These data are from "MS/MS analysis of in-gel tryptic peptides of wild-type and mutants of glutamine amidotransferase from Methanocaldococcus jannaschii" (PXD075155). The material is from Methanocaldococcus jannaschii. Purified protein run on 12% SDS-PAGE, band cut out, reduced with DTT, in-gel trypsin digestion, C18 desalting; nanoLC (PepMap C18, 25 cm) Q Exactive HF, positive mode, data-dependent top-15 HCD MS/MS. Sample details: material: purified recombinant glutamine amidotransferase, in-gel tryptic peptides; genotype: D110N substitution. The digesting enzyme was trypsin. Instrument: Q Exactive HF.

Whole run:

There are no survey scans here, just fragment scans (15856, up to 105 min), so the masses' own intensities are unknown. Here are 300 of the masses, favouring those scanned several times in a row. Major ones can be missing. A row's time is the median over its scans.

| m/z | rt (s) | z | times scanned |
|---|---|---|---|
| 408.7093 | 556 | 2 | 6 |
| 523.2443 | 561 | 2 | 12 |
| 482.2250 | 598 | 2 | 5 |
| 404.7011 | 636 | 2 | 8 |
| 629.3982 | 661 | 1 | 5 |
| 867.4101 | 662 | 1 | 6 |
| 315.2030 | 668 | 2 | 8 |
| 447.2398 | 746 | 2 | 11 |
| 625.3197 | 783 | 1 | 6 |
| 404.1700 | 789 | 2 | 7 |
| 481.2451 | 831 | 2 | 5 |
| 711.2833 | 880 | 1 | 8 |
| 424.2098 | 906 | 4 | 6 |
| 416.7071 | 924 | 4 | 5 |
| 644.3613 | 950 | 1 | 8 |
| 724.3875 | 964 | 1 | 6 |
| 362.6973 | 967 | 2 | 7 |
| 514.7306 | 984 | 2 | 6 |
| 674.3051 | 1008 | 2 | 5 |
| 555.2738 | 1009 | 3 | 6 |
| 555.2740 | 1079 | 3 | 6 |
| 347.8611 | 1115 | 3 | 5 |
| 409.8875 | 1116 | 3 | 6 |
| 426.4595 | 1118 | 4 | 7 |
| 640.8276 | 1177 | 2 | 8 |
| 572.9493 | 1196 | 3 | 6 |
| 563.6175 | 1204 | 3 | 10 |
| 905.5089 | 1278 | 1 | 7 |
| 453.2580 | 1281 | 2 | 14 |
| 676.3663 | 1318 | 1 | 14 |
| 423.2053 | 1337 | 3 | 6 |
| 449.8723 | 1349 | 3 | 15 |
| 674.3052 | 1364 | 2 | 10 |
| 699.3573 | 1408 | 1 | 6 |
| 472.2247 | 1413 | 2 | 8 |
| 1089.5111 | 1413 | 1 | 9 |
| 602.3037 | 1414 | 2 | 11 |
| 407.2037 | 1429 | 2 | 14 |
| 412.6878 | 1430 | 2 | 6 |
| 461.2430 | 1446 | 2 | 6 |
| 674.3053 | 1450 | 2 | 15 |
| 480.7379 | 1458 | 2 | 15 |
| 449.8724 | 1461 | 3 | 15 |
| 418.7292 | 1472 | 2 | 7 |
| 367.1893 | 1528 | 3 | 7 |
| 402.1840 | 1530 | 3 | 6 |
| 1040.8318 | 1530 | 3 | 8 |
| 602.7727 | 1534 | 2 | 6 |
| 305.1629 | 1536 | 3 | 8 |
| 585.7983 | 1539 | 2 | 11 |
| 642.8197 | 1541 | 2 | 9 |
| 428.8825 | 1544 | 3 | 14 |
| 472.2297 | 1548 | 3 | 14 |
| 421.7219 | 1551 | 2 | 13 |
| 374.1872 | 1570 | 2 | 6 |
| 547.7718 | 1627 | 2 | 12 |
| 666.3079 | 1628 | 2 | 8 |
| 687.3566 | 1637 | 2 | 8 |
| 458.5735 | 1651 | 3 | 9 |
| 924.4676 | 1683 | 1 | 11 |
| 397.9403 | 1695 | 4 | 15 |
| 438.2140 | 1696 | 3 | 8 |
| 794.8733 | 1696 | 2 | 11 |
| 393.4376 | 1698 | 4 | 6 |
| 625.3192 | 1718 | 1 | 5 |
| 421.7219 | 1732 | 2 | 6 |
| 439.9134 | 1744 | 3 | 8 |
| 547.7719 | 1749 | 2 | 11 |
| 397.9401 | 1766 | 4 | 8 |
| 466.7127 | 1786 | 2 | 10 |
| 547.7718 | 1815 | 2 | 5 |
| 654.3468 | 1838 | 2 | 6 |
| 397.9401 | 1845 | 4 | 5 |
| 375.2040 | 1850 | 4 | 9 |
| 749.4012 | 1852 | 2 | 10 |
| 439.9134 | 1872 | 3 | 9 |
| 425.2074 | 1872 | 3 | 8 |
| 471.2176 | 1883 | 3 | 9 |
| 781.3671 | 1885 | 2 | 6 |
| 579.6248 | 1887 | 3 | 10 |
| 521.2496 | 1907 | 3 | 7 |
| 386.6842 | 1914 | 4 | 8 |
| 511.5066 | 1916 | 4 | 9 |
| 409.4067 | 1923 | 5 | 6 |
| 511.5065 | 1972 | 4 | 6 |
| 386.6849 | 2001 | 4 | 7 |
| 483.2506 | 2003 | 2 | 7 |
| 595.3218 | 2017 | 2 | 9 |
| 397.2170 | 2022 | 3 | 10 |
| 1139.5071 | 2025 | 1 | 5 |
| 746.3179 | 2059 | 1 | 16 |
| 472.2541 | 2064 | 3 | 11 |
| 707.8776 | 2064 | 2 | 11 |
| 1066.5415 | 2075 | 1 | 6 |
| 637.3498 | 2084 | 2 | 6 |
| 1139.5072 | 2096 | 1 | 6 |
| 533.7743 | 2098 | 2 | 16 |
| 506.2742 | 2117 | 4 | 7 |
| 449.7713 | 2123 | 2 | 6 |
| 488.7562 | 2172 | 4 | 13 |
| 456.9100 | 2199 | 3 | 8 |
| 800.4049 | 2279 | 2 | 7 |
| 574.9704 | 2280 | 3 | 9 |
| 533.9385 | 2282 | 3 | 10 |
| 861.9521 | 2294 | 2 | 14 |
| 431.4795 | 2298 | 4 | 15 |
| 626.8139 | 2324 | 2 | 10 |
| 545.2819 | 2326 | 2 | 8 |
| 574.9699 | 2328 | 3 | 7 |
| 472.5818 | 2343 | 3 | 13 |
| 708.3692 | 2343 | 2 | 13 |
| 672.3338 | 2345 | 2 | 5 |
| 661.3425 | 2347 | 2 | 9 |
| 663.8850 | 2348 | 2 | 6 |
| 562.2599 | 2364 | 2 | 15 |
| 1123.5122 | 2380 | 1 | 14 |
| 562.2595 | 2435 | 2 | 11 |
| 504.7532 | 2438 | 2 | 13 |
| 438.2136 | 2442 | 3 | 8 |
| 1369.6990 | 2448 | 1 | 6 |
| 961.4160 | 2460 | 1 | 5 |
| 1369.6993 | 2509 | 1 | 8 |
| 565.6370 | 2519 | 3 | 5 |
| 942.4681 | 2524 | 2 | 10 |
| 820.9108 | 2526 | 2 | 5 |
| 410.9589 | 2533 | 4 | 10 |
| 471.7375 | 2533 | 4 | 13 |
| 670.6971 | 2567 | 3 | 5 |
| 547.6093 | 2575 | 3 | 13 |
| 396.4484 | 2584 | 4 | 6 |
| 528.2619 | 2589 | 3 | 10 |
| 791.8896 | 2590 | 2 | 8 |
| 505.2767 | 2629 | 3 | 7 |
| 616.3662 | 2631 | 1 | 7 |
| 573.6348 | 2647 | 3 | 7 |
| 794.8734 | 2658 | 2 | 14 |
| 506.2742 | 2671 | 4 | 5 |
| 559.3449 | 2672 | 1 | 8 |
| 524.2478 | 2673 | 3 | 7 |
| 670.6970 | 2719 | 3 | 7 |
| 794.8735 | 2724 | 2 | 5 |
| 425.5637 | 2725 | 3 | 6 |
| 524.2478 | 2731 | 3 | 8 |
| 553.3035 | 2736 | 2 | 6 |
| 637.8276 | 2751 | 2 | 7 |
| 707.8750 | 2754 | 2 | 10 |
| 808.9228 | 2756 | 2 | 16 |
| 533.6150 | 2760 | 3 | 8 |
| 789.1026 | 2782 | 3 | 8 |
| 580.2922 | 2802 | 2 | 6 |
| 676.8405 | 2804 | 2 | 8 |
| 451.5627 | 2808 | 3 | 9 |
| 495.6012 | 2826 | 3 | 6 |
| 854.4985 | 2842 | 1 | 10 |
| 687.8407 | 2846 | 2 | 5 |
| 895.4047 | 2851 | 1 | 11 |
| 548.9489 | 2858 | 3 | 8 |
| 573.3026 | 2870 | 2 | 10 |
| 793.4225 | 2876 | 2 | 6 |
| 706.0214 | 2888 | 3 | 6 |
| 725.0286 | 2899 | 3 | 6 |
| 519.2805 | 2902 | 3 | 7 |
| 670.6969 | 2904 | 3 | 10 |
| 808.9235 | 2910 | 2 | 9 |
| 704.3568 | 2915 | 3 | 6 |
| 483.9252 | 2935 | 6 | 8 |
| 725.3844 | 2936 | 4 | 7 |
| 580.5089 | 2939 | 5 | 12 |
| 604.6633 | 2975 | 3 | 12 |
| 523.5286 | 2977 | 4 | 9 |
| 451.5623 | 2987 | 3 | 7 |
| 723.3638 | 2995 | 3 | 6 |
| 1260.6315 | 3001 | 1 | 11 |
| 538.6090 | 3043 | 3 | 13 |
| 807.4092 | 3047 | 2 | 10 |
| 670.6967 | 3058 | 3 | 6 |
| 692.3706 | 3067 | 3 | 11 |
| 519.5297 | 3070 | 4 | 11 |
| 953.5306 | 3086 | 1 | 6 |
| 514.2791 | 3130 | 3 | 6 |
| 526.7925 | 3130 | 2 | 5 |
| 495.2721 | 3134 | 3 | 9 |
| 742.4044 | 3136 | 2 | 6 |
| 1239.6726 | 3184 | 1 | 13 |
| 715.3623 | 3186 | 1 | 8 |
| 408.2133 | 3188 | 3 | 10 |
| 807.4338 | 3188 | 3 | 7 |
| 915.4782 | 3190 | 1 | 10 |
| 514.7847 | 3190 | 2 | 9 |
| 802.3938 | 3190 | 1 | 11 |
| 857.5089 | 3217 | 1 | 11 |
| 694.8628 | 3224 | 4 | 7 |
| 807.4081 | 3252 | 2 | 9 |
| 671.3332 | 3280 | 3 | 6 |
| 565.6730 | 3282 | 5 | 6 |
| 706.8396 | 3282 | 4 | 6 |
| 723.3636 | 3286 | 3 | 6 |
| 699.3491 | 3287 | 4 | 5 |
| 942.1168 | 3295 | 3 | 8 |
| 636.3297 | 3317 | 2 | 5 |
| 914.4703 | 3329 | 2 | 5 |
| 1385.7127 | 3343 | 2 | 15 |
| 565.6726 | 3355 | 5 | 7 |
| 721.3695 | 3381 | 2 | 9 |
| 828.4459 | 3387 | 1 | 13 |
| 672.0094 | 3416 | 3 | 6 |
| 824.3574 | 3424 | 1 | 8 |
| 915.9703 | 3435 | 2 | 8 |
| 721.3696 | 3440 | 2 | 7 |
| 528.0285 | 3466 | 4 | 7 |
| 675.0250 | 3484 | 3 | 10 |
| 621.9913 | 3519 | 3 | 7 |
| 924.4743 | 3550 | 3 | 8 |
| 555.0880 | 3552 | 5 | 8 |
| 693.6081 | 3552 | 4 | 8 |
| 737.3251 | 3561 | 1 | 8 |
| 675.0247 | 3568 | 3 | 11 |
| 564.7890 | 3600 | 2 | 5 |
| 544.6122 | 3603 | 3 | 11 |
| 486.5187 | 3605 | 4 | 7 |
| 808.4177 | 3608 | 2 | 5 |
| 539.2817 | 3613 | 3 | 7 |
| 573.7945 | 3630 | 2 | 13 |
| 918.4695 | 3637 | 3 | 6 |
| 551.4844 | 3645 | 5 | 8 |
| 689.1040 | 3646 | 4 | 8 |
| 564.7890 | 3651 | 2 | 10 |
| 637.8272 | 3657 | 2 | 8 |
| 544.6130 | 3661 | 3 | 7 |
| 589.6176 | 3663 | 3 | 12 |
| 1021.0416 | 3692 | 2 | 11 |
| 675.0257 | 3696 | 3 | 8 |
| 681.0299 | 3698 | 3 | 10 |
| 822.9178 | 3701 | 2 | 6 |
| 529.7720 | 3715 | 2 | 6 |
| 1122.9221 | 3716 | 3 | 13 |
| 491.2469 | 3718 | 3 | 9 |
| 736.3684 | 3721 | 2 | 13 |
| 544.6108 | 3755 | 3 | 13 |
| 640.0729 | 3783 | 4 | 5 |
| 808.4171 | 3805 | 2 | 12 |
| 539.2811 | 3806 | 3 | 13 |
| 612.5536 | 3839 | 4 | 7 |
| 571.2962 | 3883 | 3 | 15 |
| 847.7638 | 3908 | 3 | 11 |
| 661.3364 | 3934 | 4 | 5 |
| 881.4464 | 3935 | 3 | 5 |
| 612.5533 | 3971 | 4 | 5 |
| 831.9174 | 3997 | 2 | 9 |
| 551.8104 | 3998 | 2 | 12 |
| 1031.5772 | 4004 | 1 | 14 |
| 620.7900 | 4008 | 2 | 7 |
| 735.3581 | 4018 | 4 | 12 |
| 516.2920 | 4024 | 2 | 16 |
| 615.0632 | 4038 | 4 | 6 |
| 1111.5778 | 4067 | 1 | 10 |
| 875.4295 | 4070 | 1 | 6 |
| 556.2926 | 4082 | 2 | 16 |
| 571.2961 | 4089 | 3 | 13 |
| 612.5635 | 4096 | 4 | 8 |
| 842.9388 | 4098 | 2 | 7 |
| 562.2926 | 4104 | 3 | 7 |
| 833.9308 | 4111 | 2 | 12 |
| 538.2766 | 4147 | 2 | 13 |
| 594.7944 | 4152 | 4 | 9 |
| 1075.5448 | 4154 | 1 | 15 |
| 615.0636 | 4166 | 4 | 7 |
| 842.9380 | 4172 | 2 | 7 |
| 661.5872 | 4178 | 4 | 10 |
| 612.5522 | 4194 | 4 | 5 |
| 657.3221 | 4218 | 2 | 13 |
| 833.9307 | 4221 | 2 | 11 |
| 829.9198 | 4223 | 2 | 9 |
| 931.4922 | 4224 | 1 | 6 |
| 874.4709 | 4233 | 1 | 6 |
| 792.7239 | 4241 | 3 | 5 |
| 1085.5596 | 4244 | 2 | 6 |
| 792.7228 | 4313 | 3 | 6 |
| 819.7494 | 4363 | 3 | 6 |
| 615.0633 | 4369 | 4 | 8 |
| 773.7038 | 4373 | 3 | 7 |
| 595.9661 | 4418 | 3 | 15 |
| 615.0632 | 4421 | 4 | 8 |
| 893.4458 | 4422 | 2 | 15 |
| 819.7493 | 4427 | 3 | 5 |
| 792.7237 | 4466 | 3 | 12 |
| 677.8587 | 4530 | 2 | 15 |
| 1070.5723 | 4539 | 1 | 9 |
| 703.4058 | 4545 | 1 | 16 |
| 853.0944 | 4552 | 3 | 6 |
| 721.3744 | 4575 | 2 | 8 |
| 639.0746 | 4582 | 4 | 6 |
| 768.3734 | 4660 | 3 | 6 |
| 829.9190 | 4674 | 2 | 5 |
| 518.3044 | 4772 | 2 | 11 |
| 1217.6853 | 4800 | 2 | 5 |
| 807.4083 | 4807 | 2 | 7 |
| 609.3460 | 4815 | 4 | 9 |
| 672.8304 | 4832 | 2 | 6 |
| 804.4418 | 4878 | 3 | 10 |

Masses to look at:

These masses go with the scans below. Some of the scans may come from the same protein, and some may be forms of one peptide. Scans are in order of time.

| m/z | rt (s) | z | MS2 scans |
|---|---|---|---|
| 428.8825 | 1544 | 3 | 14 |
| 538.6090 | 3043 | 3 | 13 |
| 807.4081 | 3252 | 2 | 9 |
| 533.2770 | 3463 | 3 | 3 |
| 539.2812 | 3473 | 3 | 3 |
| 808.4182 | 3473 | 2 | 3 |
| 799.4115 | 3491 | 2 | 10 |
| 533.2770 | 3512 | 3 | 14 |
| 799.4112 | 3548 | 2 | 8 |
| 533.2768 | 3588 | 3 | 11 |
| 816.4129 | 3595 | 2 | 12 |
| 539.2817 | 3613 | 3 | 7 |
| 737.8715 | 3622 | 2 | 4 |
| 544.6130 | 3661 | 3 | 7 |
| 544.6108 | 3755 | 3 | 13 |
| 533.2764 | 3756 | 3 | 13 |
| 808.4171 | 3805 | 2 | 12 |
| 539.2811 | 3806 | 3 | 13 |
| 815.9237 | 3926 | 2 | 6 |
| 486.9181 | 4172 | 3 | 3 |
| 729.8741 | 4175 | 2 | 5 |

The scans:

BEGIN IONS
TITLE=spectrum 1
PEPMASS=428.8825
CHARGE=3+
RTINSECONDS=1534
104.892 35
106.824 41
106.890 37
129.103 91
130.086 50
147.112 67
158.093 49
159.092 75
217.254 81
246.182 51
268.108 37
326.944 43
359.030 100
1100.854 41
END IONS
Labelled peaks: y1-H2O 129.103 | y1 147.112 | y1-NH3 130.086
Candidate: KEFVNEM(+15.99)MIK
How sure: less likely, 35%
Runners-up: KEFVNEMM(+15.99)IK - less likely, 25%

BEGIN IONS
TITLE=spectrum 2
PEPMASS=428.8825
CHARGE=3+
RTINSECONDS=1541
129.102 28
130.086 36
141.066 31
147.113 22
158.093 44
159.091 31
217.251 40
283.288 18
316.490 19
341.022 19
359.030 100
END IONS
Labelled peaks: y1-NH3 130.086 | y1-H2O 129.102 | y1 147.113
Candidate: KEFVNEM(+15.99)MIK
How sure: about even, 45%
Runners-up: KEFVNEMM(+15.99)IK - less likely, 15%

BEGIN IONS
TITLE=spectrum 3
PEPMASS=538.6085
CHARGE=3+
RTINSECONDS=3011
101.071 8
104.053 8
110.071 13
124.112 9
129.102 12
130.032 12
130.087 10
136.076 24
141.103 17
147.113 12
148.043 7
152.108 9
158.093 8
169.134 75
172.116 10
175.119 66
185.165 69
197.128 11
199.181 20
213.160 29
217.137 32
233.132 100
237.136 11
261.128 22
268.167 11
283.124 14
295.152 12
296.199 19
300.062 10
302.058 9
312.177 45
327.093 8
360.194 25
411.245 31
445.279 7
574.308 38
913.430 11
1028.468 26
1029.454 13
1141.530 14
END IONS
Labelled peaks: a2 233.132 | IV-CO internal 185.165 | y1 175.119 | y2 312.177 | y4 574.308 | y3 411.245 | IV internal 213.160 | y9 1028.468 | b3 360.194 | imm(Y) 136.076 | b2 261.128 | b3-CH4SO 296.199 | y10 1141.530 | imm(H) 110.071 | y2-NH3 295.152 | VH internal 237.136 | b2-CH4SO 197.128 | y8 913.430 | imm(M) 104.053 | y1-NH3 158.093 | imm(Q) 101.071 | DN(-17.03)GG internal 327.093
Candidate: M(+15.99)IVILDN(-17.03)GGQYVHR
How sure: about even, 50%
Runners-up: M(+15.99)IVILDNGGQ(-17.03)YVHR - less likely, 25%

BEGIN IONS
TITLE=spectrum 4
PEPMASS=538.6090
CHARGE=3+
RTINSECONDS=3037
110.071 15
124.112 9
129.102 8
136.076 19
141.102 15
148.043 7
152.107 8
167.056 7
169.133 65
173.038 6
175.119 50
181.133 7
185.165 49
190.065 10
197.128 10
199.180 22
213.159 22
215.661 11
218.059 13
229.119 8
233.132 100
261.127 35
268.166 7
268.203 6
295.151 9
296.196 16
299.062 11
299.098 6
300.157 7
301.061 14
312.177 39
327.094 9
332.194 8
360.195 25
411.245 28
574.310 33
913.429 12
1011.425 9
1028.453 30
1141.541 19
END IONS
Labelled peaks: a2 233.132 | y1 175.119 | IV-CO internal 185.165 | y2 312.177 | b2 261.127 | y4 574.310 | y9 1028.453 | y3 411.245 | b3 360.195 | IV internal 213.159 | y10 1141.541 | imm(Y) 136.076 | b3-CH4SO 296.196 | imm(H) 110.071 | y8 913.429 | b2-CH4SO 197.128 | DN(-17.03)GG internal 327.094 | y2-NH3 295.151 | y9-NH3 1011.425 | LD internal 229.119
Candidate: M(+15.99)IVILDN(-17.03)GGQYVHR
How sure: about even, 50%
Runners-up: M(+15.99)IVILDNGGQ(-17.03)YVHR - less likely, 25%

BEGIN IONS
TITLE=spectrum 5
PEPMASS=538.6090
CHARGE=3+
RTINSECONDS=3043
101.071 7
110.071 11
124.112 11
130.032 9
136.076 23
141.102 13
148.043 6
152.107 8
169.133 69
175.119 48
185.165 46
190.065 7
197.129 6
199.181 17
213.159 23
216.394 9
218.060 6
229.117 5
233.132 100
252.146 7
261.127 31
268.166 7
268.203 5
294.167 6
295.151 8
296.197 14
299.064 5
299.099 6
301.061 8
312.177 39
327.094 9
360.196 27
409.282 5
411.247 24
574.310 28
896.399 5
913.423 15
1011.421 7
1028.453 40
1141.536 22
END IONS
Labelled peaks: a2 233.132 | y1 175.119 | IV-CO internal 185.165 | y9 1028.453 | y2 312.177 | b2 261.127 | y4 574.310 | b3 360.196 | y3 411.247 | IV internal 213.159 | imm(Y) 136.076 | y10 1141.536 | y8 913.423 | b3-CH4SO 296.197 | imm(H) 110.071 | DN(-17.03)GG internal 327.094 | y2-NH3 295.151 | y9-NH3 1011.421 | imm(Q) 101.071 | b2-CH4SO 197.129 | y2-H2O 294.167 | y8-NH3 896.399 | LD internal 229.117 | b4-CH4SO 409.282
Candidate: M(+15.99)IVILDN(-17.03)GGQYVHR
How sure: about even, 50%
Runners-up: M(+15.99)IVILDNGGQ(-17.03)YVHR - less likely, 25%

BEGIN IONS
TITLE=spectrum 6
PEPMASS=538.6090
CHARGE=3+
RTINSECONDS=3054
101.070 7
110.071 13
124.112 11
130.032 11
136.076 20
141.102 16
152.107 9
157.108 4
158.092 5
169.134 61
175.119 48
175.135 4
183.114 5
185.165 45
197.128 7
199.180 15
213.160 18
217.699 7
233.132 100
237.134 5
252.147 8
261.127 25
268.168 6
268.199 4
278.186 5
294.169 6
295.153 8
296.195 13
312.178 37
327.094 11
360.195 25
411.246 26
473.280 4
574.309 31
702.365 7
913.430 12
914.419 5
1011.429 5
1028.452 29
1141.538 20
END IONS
Labelled peaks: a2 233.132 | y1 175.119 | IV-CO internal 185.165 | y2 312.178 | y4 574.309 | y9 1028.452 | y3 411.246 | b2 261.127 | b3 360.195 | y10 1141.538 | imm(Y) 136.076 | IV internal 213.160 | imm(H) 110.071 | b3-CH4SO 296.195 | y8 913.430 | DN(-17.03)GG internal 327.094 | y2-NH3 295.153 | b2-CH4SO 197.128 | y5 702.365 | imm(Q) 101.070 | y2-H2O 294.169 | y1-NH3 158.092 | y9-NH3 1011.429 | VH internal 237.134 | b4 473.280 | y1-H2O 157.108
Candidate: M(+15.99)IVILDN(-17.03)GGQYVHR
How sure: more likely than not, 70%

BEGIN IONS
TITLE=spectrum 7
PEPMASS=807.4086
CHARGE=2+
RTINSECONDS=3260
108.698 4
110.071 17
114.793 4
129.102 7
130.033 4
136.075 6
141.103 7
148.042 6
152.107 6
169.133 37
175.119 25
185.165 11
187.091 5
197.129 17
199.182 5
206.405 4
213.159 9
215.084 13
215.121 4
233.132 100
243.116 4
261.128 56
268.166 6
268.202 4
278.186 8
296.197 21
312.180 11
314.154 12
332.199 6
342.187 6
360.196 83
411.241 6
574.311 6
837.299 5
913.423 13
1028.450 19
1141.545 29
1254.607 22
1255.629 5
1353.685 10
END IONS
Labelled peaks: a2 233.132 | b3 360.196 | b2 261.128 | y10 1141.545 | y1 175.119 | y11 1254.607 | b3-CH4SO 296.197 | y9 1028.450 | b2-CH4SO 197.129 | imm(H) 110.071 | y8 913.423 | y2 312.180 | IV-CO internal 185.165 | y12 1353.685 | IV internal 213.159 | imm(Y) 136.075 | b3-H2O 342.187 | y4 574.311 | y3 411.241 | a3 332.199 | b2-H2O 243.116
Candidate: M(+15.99)IVILDN(-17.03)GGQYVHR
How sure: about even, 50%
Runners-up: M(+15.99)IVILDNGGQ(-17.03)YVHR - less likely, 25%

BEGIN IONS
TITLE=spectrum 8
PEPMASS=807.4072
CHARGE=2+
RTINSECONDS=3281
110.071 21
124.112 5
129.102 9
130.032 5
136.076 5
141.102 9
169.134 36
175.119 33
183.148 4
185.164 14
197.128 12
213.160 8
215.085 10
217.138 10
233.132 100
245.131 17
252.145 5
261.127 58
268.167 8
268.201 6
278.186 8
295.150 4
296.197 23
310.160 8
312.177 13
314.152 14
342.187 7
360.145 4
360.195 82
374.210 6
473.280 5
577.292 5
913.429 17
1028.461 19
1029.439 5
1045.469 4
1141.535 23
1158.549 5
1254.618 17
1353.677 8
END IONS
Labelled peaks: a2 233.132 | b3 360.195 | b2 261.127 | y1 175.119 | b3-CH4SO 296.197 | y10 1141.535 | imm(H) 110.071 | y9 1028.461 | y8 913.429 | y11 1254.618 | IV-CO internal 185.164 | y2 312.177 | b2-CH4SO 197.128 | IV internal 213.160 | y12 1353.677 | b3-H2O 342.187 | b4 473.280 | imm(Y) 136.076 | y2-NH3 295.150
Candidate: M(+15.99)IVILDN(-17.03)GGQYVHR
How sure: about even, 45%
Runners-up: M(+15.99)IVILDNGGQ(-17.03)YVHR - less likely, 25%

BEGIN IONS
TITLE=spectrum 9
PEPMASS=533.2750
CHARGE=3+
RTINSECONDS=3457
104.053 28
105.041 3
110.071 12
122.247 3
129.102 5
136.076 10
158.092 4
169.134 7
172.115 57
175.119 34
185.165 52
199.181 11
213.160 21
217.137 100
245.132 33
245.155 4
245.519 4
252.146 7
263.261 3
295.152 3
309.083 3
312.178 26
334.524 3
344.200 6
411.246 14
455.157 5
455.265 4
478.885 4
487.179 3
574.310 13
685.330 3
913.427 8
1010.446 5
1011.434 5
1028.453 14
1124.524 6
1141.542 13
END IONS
Labelled peaks: a2 217.137 | IV-CO internal 185.165 | y1 175.119 | b2 245.132 | imm(M) 104.053 | y2 312.178 | IV internal 213.160 | y9 1028.453 | y3 411.246 | y4 574.310 | y10 1141.542 | imm(H) 110.071 | imm(Y) 136.076 | y8 913.427 | b3 344.200 | y9-H2O 1010.446 | y9-NH3 1011.434 | y1-NH3 158.092 | y2-NH3 295.152
Candidate: MIVILDN(-17.03)GGQYVHR
How sure: about even, 40%
Runners-up: MIVILDNGGQ(-17.03)YVHR - less likely, 35%

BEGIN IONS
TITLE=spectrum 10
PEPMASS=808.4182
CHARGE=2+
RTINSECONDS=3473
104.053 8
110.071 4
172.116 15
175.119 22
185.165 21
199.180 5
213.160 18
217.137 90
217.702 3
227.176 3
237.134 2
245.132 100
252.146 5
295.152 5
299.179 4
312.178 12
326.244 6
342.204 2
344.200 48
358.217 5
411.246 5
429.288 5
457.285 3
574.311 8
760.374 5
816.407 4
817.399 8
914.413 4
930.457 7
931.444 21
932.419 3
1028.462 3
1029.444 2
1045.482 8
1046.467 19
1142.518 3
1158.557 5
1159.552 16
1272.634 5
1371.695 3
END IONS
Labelled peaks: b2 245.132 | a2 217.137 | b3 344.200 | y1 175.119 | IV-CO internal 185.165 | y8 931.444 | y9 1046.467 | IV internal 213.160 | y10 1159.552 | y2 312.178 | y7 817.399 | imm(M) 104.053 | y4 574.311 | IVI internal 326.244 | y3 411.246 | y11 1272.634 | y2-NH3 295.152 | a4 429.288 | IL-CO internal 199.180 | y6 760.374 | imm(H) 110.071 | y8-NH3 914.413 | y9-H2O 1028.462 | y12 1371.695 | b4 457.285 | IL internal 227.176 | y10-NH3 1142.518 | y9-NH3 1029.444 | VH internal 237.134 | ILD internal 342.204
Candidate: MIVILDNGGQ(+0.98)YVHR
How sure: highly likely, 90%
Runners-up: MIVILDN(+0.98)GGQYVHR - less likely, 5%

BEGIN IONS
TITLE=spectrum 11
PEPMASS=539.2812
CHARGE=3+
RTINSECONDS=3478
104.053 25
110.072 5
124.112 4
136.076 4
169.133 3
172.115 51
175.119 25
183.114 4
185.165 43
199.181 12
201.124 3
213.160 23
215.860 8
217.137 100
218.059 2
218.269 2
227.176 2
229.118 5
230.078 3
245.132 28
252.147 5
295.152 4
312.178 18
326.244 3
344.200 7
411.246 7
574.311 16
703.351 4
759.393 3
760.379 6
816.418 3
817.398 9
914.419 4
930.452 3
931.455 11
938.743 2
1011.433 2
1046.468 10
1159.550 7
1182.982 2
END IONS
Same neutral mass as scan 10, in a different charge state and at about the same time. Recurring here: that scan's y1, y2, y3, y4, y6, y7, y9 and y10.
Labelled peaks: a2 217.137 | IV-CO internal 185.165 | b2 245.132 | imm(M) 104.053 | y1 175.119 | IV internal 213.160 | y2 312.178 | y4 574.311 | IL-CO internal 199.181 | y9 1046.468 | y7 817.398 | y10 1159.550 | b3 344.200 | y3 411.246 | y6 760.379 | LD internal 229.118 | imm(H) 110.072 | y5 703.351 | y2-NH3 295.152 | imm(Y) 136.076 | y8-NH3 914.419 | LD-CO internal 201.124 | DN internal 230.078 | IVI internal 326.244 | IL internal 227.176
Candidate: MIVILDNGGQ(+0.98)YVHR
How sure: highly likely, 95%

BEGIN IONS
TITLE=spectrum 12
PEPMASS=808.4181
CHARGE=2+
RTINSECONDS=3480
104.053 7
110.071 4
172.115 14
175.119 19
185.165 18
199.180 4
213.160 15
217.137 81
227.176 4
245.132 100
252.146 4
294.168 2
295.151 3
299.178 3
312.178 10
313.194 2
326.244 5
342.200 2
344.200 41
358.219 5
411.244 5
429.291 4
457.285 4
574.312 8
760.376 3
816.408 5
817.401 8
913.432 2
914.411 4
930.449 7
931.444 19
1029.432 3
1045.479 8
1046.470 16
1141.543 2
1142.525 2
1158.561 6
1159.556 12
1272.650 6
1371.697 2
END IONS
The same neutral mass as scan 11, in a different charge state and at about the same time. The peaks in common include that scan's y1, y2, y3, y4, y6, y7, y9 and y10.
Labelled peaks: b2 245.132 | a2 217.137 | b3 344.200 | y1 175.119 | y8 931.444 | IV-CO internal 185.165 | y9 1046.470 | IV internal 213.160 | y10 1159.556 | y2 312.178 | y4 574.312 | y7 817.401 | imm(M) 104.053 | y11 1272.650 | IVI internal 326.244 | y3 411.244 | IL-CO internal 199.180 | imm(H) 110.071 | a4 429.291 | IL internal 227.176 | y8-NH3 914.411 | b4 457.285 | y6 760.376 | y9-NH3 1029.432 | y2-NH3 295.151 | y10-NH3 1142.525 | y10-H2O 1141.543 | y2-H2O 294.168 | y12 1371.697
Candidate: MIVILDNGGQ(+0.98)YVHR
How sure: highly likely, 90%
Runners-up: MIVILDN(+0.98)GGQYVHR - less likely, 5%

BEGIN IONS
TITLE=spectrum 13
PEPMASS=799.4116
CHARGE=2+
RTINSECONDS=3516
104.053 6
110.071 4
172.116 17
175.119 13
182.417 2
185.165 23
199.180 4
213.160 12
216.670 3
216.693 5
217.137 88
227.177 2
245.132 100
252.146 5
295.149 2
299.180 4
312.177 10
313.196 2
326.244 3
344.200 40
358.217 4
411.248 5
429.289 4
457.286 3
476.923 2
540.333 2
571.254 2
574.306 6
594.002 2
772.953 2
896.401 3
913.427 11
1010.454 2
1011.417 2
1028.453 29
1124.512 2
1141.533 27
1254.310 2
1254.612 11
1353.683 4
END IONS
Labelled peaks: b2 245.132 | a2 217.137 | b3 344.200 | y9 1028.453 | y10 1141.533 | IV-CO internal 185.165 | y1 175.119 | IV internal 213.160 | y11 1254.612 | y8 913.427 | y2 312.177 | imm(M) 104.053 | y4 574.306 | y3 411.248 | IL-CO internal 199.180 | y12 1353.683 | imm(H) 110.071 | a4 429.289 | IVI internal 326.244 | b4 457.286 | y8-NH3 896.401 | y9-NH3 1011.417 | y2-NH3 295.149 | y10-NH3 1124.512 | IL internal 227.177 | y9-H2O 1010.454
Candidate: MIVILDN(-17.03)GGQYVHR
How sure: about even, 50%
Runners-up: MIVILDNGGQ(-17.03)YVHR - less likely, 25%

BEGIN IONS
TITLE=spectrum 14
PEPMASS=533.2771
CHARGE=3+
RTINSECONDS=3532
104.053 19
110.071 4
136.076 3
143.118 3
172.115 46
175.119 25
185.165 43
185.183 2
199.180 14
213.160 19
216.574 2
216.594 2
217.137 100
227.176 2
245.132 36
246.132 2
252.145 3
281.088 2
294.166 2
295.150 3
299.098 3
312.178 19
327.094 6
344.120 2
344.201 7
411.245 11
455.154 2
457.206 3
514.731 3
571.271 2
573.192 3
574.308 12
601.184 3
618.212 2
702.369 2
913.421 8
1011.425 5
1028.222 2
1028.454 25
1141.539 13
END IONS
Against scan 12, this peptide measures about 18.01 Da lighter. Recurring here: that scan's b2, b3, y1, y2, y3 and y4. Moved by the same mass: scan 12's y8 to 913.421, y9 to 1028.454, y10 to 1141.539.
Labelled peaks: a2 217.137 | IV-CO internal 185.165 | b2 245.132 | y1 175.119 | y9 1028.454 | y2 312.178 | IV internal 213.160 | imm(M) 104.053 | IL-CO internal 199.180 | y10 1141.539 | y4 574.308 | y3 411.245 | y8 913.421 | b3 344.201 | DN(-17.03)GG internal 327.094 | y9-NH3 1011.425 | imm(H) 110.071 | y9++ 514.731 | imm(Y) 136.076 | y2-NH3 295.150 | y10++ 571.271 | IL internal 227.176 | y5 702.369 | y2-H2O 294.166
Candidate: MIVILDN(-17.03)GGQYVHR
How sure: more likely than not, 70%

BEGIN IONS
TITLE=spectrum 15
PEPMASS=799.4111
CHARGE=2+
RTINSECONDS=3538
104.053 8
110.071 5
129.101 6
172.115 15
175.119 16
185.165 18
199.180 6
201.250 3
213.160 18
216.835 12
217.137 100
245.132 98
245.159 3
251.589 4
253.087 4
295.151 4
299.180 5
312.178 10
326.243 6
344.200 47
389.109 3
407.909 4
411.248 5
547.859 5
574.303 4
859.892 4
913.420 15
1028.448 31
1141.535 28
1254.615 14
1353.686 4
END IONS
Labelled peaks: a2 217.137 | b2 245.132 | b3 344.200 | y9 1028.448 | y10 1141.535 | IV-CO internal 185.165 | IV internal 213.160 | y1 175.119 | y8 913.420 | y11 1254.615 | y2 312.178 | imm(M) 104.053 | IVI internal 326.243 | imm(H) 110.071 | y3 411.248 | y2-NH3 295.151 | y12 1353.686 | y4 574.303
Candidate: MIVILDN(-17.03)GGQYVHR
How sure: about even, 50%
Runners-up: MIVILDNGGQ(-17.03)YVHR - less likely, 25%

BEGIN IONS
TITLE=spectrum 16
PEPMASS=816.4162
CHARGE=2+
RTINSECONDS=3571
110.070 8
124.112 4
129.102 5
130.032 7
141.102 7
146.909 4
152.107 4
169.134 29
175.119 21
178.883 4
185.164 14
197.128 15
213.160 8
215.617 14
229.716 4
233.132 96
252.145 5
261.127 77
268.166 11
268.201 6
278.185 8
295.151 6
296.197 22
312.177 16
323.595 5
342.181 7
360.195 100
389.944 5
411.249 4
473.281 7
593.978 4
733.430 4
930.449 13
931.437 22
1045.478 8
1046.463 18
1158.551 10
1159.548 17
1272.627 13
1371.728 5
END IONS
Compared with scan 10, the neutral mass is about 16.00 Da heavier. The peaks in common include that scan's y1, y2, y3, y8, y9, y10 and y11. Shifted by that mass: that scan's b2 to 261.127, b3 to 360.195, b4 to 473.281.
Labelled peaks: b3 360.195 | a2 233.132 | b2 261.127 | b3-CH4SO 296.197 | y8 931.437 | y1 175.119 | y9 1046.463 | y10 1159.548 | y2 312.177 | b2-CH4SO 197.128 | IV-CO internal 185.164 | b9 930.449 | y11 1272.627 | imm(H) 110.070 | IV internal 213.160 | b4 473.281 | b3-H2O 342.181 | y2-NH3 295.151 | y3 411.249
Candidate: M(+15.99)IVILDN(+0.98)GGQYVHR
How sure: more likely than not, 75%
Runners-up: M(+15.99)IVILDNGGQ(+0.98)YVHR - less likely, 10%

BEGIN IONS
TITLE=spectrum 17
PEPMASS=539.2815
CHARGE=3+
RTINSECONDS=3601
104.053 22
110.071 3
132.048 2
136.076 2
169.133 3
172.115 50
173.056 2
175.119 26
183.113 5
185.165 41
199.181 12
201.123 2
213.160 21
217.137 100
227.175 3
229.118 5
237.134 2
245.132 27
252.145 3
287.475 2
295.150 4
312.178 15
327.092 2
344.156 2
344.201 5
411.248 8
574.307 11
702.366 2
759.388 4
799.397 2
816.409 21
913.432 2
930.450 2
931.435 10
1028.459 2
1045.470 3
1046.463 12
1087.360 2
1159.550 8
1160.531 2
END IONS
Same neutral mass as scan 10, in a different charge state, but 2 min later. A modification may sit on another residue here, which would move the fragments between the two sites. Shared peaks include that scan's b3, y1, y2, y3, y4, y8, y9 and y10.
Labelled peaks: a2 217.137 | IV-CO internal 185.165 | b2 245.132 | y1 175.119 | imm(M) 104.053 | IV internal 213.160 | y7 816.409 | y2 312.178 | y9 1046.463 | IL-CO internal 199.181 | y4 574.307 | y8 931.435 | y3 411.248 | y10 1159.550 | b3 344.201 | LD internal 229.118 | y6 759.388 | y2-NH3 295.150 | imm(H) 110.071 | IL internal 227.175 | LD-CO internal 201.123 | y5 702.366 | imm(Y) 136.076 | N(+0.98)G internal 173.056 | VH internal 237.134 | y9-H2O 1028.459
Candidate: MIVILDN(+0.98)GGQYVHR
How sure: almost certain, 98%

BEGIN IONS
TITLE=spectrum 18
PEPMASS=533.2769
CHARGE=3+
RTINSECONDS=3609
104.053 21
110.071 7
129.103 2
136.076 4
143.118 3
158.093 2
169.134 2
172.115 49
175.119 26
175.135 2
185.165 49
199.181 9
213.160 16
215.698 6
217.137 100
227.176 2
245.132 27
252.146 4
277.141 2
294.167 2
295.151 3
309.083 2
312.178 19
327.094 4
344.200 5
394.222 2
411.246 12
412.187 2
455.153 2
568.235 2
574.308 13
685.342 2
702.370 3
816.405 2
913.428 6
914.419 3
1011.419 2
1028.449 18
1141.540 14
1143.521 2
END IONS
Against scan 12, this peptide measures about 18.01 Da lighter. Recurring here: scan 12's b2, b3, y1, y2, y3 and y4. Moved by the same mass: scan 12's y8 to 913.428, y9 to 1028.449, y10 to 1141.540.
Labelled peaks: a2 217.137 | IV-CO internal 185.165 | b2 245.132 | y1 175.119 | imm(M) 104.053 | y2 312.178 | y9 1028.449 | IV internal 213.160 | y10 1141.540 | y4 574.308 | y3 411.246 | IL-CO internal 199.181 | imm(H) 110.071 | y8 913.428 | b3 344.200 | DN(-17.03)GG internal 327.094 | imm(Y) 136.076 | y2-NH3 295.151 | y5 702.370 | y1-NH3 158.093 | y7 816.405 | y9-NH3 1011.419 | y5-NH3 685.342 | IL internal 227.176 | y3-NH3 394.222 | y2-H2O 294.167
Candidate: MIVILDN(-17.03)GGQYVHR
How sure: more likely than not, 75%

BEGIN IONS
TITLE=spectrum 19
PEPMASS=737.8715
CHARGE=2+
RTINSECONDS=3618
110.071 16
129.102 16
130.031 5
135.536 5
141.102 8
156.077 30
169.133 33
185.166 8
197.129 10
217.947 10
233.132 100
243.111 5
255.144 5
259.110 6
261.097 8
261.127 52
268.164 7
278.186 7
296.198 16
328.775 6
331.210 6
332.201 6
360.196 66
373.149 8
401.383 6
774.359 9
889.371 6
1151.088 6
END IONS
Labelled peaks: a2 233.132 | b3 360.196 | b2 261.127 | y1 156.077 | b3-CH4SO 296.198 | imm(H) 110.071 | b2-CH4SO 197.129 | y7 774.359 | a3 332.201 | y8 889.371 | GGQ internal 243.111 | y2 255.144
Candidate: M(+15.99)IVILDNGGQYVH
How sure: almost certain, 99%

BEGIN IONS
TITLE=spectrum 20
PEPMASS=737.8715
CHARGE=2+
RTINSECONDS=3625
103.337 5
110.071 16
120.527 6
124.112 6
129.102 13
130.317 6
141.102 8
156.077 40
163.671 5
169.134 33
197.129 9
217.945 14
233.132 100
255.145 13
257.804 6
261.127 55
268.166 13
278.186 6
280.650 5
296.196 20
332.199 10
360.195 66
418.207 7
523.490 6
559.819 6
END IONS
The same precursor as scan 19 and at about the same time. The peaks in common include scan 19's b2, b3, y1 and y2.
Labelled peaks: a2 233.132 | b3 360.195 | b2 261.127 | y1 156.077 | b3-CH4SO 296.196 | imm(H) 110.071 | y2 255.145 | a3 332.199 | b2-CH4SO 197.129 | y3 418.207
Candidate: M(+15.99)IVILDNGGQYVH
How sure: more likely than not, 70%

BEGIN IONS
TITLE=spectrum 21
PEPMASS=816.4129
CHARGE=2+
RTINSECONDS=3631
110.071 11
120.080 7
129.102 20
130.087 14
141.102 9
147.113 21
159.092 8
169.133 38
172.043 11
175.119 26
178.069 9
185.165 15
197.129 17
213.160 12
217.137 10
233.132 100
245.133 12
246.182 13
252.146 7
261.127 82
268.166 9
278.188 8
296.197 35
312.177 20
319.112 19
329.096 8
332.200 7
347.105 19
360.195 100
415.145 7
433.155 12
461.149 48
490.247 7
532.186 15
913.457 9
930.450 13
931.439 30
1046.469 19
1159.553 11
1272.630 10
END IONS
Against scan 17, the neutral mass is about 15.99 Da heavier. The peaks in common include scan 17's y1, y2, y8, y9 and y10. Moved by the same mass: that scan's b2 to 261.127, b3 to 360.195.
Labelled peaks: a2 233.132 | b3 360.195 | b2 261.127 | b3-CH4SO 296.197 | y8 931.439 | y1 175.119 | y2 312.177 | y9 1046.469 | b2-CH4SO 197.129 | IV-CO internal 185.165 | b9 930.450 | IV internal 213.160 | imm(H) 110.071 | y10 1159.553 | y11 1272.630 | a3 332.200
Candidate: M(+15.99)IVILDN(+0.98)GGQYVHR
How sure: more likely than not, 70%
Runners-up: M(+15.99)IVILDNGGQ(+0.98)YVHR - less likely, 15%

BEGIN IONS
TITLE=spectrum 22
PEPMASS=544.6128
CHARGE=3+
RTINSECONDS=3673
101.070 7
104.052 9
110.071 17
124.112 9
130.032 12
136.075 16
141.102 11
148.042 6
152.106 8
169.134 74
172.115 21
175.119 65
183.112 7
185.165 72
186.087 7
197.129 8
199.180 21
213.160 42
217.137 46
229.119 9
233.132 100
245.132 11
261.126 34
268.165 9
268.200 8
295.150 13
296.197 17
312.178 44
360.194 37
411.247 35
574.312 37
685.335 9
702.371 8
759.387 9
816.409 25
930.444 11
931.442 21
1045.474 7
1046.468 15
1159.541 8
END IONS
Compared with scan 17, this peptide measures about 15.99 Da heavier. The peaks in common include scan 17's y2, y3, y4, y5, y6, y8, y9 and y10. Moved by the same mass: that scan's b2 to 261.126, b3 to 360.194.
Labelled peaks: a2 233.132 | IV-CO internal 185.165 | y1 175.119 | y2 312.178 | IV internal 213.160 | b3 360.194 | y4 574.312 | y3 411.247 | b2 261.126 | b7 816.409 | y8 931.442 | b3-CH4SO 296.197 | imm(H) 110.071 | imm(Y) 136.075 | y9 1046.468 | y2-NH3 295.150 | b9 930.444 | imm(M) 104.052 | y6 759.387 | y5-NH3 685.335 | LD internal 229.119 | y10 1159.541 | y5 702.371 | b2-CH4SO 197.129 | imm(Q) 101.070 | GQ internal 186.087
Candidate: M(+15.99)IVILDN(+0.98)GGQYVHR
How sure: almost certain, 98%

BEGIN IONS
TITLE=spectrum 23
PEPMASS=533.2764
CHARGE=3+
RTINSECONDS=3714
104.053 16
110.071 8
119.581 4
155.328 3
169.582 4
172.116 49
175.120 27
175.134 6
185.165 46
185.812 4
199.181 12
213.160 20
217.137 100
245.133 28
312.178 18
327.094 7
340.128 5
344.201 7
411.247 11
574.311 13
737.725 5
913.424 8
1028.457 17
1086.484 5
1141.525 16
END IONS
Labelled peaks: a2 217.137 | IV-CO internal 185.165 | b2 245.133 | y1 175.120 | IV internal 213.160 | y2 312.178 | y9 1028.457 | imm(M) 104.053 | y4 574.311 | y3 411.247 | imm(H) 110.071 | y8 913.424 | DN(-17.03)GG internal 327.094 | b3 344.201 | N(-17.03)GGQ internal 340.128
Candidate: MIVILDN(-17.03)GGQYVHR
How sure: about even, 50%
Runners-up: MIVILDNGGQ(-17.03)YVHR - less likely, 25%

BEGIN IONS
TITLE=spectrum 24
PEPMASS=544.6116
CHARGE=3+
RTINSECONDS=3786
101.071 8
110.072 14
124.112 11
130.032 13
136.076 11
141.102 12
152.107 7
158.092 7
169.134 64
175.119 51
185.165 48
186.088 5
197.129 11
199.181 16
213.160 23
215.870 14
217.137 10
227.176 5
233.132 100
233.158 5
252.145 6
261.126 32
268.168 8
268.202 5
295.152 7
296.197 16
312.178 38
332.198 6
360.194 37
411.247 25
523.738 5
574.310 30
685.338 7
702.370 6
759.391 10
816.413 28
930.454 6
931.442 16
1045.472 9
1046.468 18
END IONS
Same precursor as scan 22, but 2 min later. Recurring here: scan 22's y1, y2, y3, y4, y5, y6, y8 and y9.
Labelled peaks: a2 233.132 | y1 175.119 | IV-CO internal 185.165 | y2 312.178 | b3 360.194 | b2 261.126 | y4 574.310 | b7 816.413 | y3 411.247 | IV internal 213.160 | y9 1046.468 | IL-CO internal 199.181 | b3-CH4SO 296.197 | y8 931.442 | imm(H) 110.072 | b2-CH4SO 197.129 | imm(Y) 136.076 | y6 759.391 | imm(Q) 101.071 | y2-NH3 295.152 | y1-NH3 158.092 | y5-NH3 685.338 | a3 332.198 | y5 702.370 | b9 930.454 | IL internal 227.176 | y9++ 523.738 | GQ internal 186.088
Candidate: M(+15.99)IVILDN(+0.98)GGQYVHR
How sure: almost certain, 98%

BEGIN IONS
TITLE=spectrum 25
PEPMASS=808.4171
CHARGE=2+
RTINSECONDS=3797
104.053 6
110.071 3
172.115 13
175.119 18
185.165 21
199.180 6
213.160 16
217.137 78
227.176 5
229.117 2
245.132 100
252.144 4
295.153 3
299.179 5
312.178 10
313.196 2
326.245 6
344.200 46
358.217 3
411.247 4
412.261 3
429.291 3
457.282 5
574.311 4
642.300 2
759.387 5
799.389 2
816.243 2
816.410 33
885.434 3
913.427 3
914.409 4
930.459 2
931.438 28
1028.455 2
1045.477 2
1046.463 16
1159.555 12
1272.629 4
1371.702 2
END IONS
The same precursor as scan 12, but 5 min later. A modification may sit on another residue here, which would move the fragments between the two sites. Shared peaks include scan 12's y2, y3, y4, y8, y9, y10, y11 and y12.
Labelled peaks: b2 245.132 | a2 217.137 | b3 344.200 | y7 816.410 | y8 931.438 | IV-CO internal 185.165 | y1 175.119 | y9 1046.463 | IV internal 213.160 | y10 1159.555 | y2 312.178 | imm(M) 104.053 | IVI internal 326.245 | IL-CO internal 199.180 | y6 759.387 | b4 457.282 | IL internal 227.176 | y4 574.311 | y11 1272.629 | y3 411.247 | y8-NH3 914.409 | a4 429.291 | y2-NH3 295.153 | imm(H) 110.071 | y9-H2O 1028.455 | y12 1371.702 | y7-NH3 799.389 | LD internal 229.117
Candidate: MIVILDN(+0.98)GGQYVHR
How sure: almost certain, 99%

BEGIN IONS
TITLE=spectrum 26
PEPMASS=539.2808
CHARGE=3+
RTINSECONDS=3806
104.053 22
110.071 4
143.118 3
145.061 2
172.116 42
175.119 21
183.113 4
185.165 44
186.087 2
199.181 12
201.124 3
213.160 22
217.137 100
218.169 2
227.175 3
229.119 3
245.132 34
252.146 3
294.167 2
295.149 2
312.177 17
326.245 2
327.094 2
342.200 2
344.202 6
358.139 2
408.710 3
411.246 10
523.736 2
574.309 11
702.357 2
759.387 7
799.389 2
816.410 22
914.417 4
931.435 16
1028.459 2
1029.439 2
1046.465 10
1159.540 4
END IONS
Same neutral mass as scan 25, at another charge and at about the same time. Recurring here: that scan's y2, y3, y4, y6, y7, y8, y9 and y10.
Labelled peaks: a2 217.137 | IV-CO internal 185.165 | b2 245.132 | imm(M) 104.053 | y7 816.410 | IV internal 213.160 | y1 175.119 | y2 312.177 | y8 931.435 | IL-CO internal 199.181 | y4 574.309 | y3 411.246 | y9 1046.465 | y6 759.387 | b3 344.202 | y8-NH3 914.417 | y10 1159.540 | imm(H) 110.071 | LD internal 229.119 | IL internal 227.175 | LD-CO internal 201.124 | y7++ 408.710 | y9++ 523.736 | y2-H2O 294.167 | y2-NH3 295.149 | y9-H2O 1028.459 | y9-NH3 1029.439 | IVI internal 326.245 | GQ internal 186.087 | y7-NH3 799.389 | ILD internal 342.200
Candidate: MIVILDN(+0.98)GGQYVHR
How sure: almost certain, 99%

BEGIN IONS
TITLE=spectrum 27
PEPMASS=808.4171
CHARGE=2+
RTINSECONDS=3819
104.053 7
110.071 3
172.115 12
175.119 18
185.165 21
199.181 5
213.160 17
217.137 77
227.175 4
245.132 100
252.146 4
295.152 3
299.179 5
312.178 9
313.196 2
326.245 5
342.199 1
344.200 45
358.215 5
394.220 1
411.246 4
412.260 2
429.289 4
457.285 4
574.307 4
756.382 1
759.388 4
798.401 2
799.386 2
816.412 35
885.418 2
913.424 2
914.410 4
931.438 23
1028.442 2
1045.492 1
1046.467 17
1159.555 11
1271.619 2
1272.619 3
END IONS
Same precursor as scan 25 and at about the same time. Recurring here: scan 25's y2, y3, y4, y6, y7, y8, y9 and y10.
Labelled peaks: b2 245.132 | a2 217.137 | b3 344.200 | y7 816.412 | y8 931.438 | IV-CO internal 185.165 | y1 175.119 | y9 1046.467 | IV internal 213.160 | y10 1159.555 | y2 312.178 | imm(M) 104.053 | IVI internal 326.245 | IL-CO internal 199.181 | b4 457.285 | y6 759.388 | a4 429.289 | y8-NH3 914.410 | y3 411.246 | y4 574.307 | IL internal 227.175 | y2-NH3 295.152 | imm(H) 110.071 | y7-NH3 799.386 | y3-NH3 394.220
Candidate: MIVILDN(+0.98)GGQYVHR
How sure: almost certain, 99%

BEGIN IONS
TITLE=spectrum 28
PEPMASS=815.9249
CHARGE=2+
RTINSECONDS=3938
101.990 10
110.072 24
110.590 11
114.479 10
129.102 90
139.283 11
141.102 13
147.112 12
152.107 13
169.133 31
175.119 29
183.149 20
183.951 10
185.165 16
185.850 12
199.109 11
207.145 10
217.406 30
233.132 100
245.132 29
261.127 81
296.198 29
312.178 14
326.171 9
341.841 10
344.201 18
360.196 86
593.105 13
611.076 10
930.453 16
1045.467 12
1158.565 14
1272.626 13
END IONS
Relative to scan 24, this peptide measures about 0.98 Da lighter. The peaks in common include that scan's b2, b3, y1 and y2. Shifted by that mass: that scan's y8 to 930.453.
Labelled peaks: a2 233.132 | b3 360.196 | b2 261.127 | y1 175.119 | b3-CH4SO 296.198 | imm(H) 110.072 | y8 930.453 | y10 1158.565 | y2 312.178
Candidate: M(+15.99)IVILDNGGQYVHR
How sure: almost certain, 99%

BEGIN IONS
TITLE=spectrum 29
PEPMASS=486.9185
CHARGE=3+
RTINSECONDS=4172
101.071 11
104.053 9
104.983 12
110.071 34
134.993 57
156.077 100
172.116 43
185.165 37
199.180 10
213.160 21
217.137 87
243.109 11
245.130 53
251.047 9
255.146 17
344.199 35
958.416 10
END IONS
Compared with scan 19, this peptide measures about 15.99 Da lighter. The peaks in common include that scan's y1 and y2. Shifted by that mass: that scan's b2 to 245.130, b3 to 344.199.
Labelled peaks: y1 156.077 | a2 217.137 | b2 245.130 | IV-CO internal 185.165 | b3 344.199 | imm(H) 110.071 | IV internal 213.160 | y2 255.146 | imm(Q) 101.071 | GGQ internal 243.109 | imm(M) 104.053
Candidate: MIVILDNGGQYVH
How sure: highly likely, 85%

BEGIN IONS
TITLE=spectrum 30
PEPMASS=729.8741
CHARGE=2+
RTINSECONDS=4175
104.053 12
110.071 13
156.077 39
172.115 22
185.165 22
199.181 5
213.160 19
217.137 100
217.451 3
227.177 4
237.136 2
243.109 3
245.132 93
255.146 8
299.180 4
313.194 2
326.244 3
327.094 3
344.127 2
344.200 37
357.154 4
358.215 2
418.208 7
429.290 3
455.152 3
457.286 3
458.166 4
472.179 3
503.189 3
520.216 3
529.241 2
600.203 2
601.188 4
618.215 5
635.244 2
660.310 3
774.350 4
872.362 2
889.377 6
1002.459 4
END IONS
The same neutral mass as scan 29, in a different charge state and at about the same time. Shared peaks include scan 29's b2, b3, y1 and y2.
Labelled peaks: a2 217.137 | b2 245.132 | y1 156.077 | b3 344.200 | IV-CO internal 185.165 | IV internal 213.160 | imm(H) 110.071 | imm(M) 104.053 | y2 255.146 | y3 418.208 | y8 889.377 | IL-CO internal 199.181 | y7 774.350 | y9 1002.459 | IL internal 227.177 | NGGQ internal 357.154 | y6 660.310 | IVI internal 326.244 | a4 429.290 | b4 457.286 | GGQ internal 243.109 | y4-NH3 529.241 | y2-H2O 237.136 | y8-NH3 872.362
Candidate: MIVILDNGGQYVH
How sure: almost certain, 99%

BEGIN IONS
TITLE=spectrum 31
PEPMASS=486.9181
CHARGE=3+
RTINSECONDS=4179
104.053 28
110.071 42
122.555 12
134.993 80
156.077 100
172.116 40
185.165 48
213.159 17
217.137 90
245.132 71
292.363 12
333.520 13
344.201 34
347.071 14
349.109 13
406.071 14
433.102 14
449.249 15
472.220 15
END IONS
The same neutral mass as scan 30, at another charge and at about the same time. Recurring here: scan 30's b2, b3 and y1.
Labelled peaks: y1 156.077 | a2 217.137 | b2 245.132 | IV-CO internal 185.165 | imm(H) 110.071 | b3 344.201 | imm(M) 104.053 | IV internal 213.159
Candidate: MIVILDNGGQYVH
How sure: about even, 60%

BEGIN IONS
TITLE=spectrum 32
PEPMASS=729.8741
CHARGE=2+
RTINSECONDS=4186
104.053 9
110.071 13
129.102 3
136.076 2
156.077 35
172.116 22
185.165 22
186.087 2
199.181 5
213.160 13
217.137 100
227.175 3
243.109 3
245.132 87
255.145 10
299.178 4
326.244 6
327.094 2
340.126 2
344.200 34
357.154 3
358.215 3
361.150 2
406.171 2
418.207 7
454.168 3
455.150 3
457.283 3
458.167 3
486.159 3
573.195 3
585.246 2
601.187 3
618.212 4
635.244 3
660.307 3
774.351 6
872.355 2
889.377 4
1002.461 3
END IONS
Same precursor as scan 30 and at about the same time. Shared peaks include scan 30's b4, y1, y2, y3, y6, y7, y8 and y9.
Labelled peaks: a2 217.137 | b2 245.132 | y1 156.077 | b3 344.200 | IV-CO internal 185.165 | imm(H) 110.071 | IV internal 213.160 | y2 255.145 | imm(M) 104.053 | y3 418.207 | y7 774.351 | IVI internal 326.244 | IL-CO internal 199.181 | y8 889.377 | b4 457.283 | IL internal 227.175 | GGQ internal 243.109 | y9 1002.461 | y6 660.307 | NGGQ internal 357.154 | GQ internal 186.087 | imm(Y) 136.076 | y8-NH3 872.355 | GGQY internal 406.171
Candidate: MIVILDNGGQYVH
How sure: almost certain, 99%

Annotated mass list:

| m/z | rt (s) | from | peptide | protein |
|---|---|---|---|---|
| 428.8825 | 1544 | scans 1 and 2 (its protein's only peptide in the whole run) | KEFVNEM(+15.99)MIK (only a guess) | serS, if the peptide is right (rests on one peptide) |
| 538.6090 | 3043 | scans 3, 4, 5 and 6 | M(+15.99)IVILDN(-17.03)GGQYVHR (uncertain) | guaAA, if the peptide is right |
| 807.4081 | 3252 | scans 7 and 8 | M(+15.99)IVILDN(-17.03)GGQYVHR (only a guess) | guaAA, if the peptide is right |
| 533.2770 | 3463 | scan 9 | MIVILDN(-17.03)GGQYVHR (only a guess) | guaAA, if the peptide is right |
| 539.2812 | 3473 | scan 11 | MIVILDNGGQ(+0.98)YVHR | guaAA |
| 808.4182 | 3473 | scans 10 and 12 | MIVILDNGGQ(+0.98)YVHR (site uncertain) | guaAA |
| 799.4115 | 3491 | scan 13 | MIVILDN(-17.03)GGQYVHR (only a guess) | guaAA, if the peptide is right |
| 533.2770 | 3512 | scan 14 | MIVILDN(-17.03)GGQYVHR (uncertain) | guaAA, if the peptide is right |
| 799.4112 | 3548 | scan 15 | MIVILDN(-17.03)GGQYVHR (only a guess) | guaAA, if the peptide is right |
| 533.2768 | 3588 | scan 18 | MIVILDN(-17.03)GGQYVHR (uncertain) | guaAA, if the peptide is right |
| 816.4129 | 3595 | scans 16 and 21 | M(+15.99)IVILDN(+0.98)GGQYVHR (site uncertain) | guaAA |
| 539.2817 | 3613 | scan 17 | MIVILDN(+0.98)GGQYVHR | guaAA |
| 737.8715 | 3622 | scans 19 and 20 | M(+15.99)IVILDNGGQYVH | guaAA |
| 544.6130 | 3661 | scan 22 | M(+15.99)IVILDN(+0.98)GGQYVHR | guaAA |
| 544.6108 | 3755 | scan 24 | M(+15.99)IVILDN(+0.98)GGQYVHR | guaAA |
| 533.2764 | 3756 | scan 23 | MIVILDN(-17.03)GGQYVHR (only a guess) | guaAA, if the peptide is right |
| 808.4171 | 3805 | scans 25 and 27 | MIVILDN(+0.98)GGQYVHR | guaAA |
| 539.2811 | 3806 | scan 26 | MIVILDN(+0.98)GGQYVHR | guaAA |
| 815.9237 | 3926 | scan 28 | M(+15.99)IVILDNGGQYVHR | guaAA |
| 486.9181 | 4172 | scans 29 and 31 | MIVILDNGGQYVH | guaAA |
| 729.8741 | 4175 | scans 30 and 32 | MIVILDNGGQYVH | guaAA |

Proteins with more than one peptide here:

- Scans 10, 11, 12, 16, 17, 19, 22, 24, 25, 26, 27, 28, 29, 30 and 32: 2 peptides of GMP synthase [glutamine-hydrolyzing] subunit A (guaAA, Q58970). These scans cover residues 1-14 of its 188 residues. Scans 3, 4, 5, 6, 7, 8, 9, 13, 14, 15, 18, 20, 21, 23 and 31 may belong here too.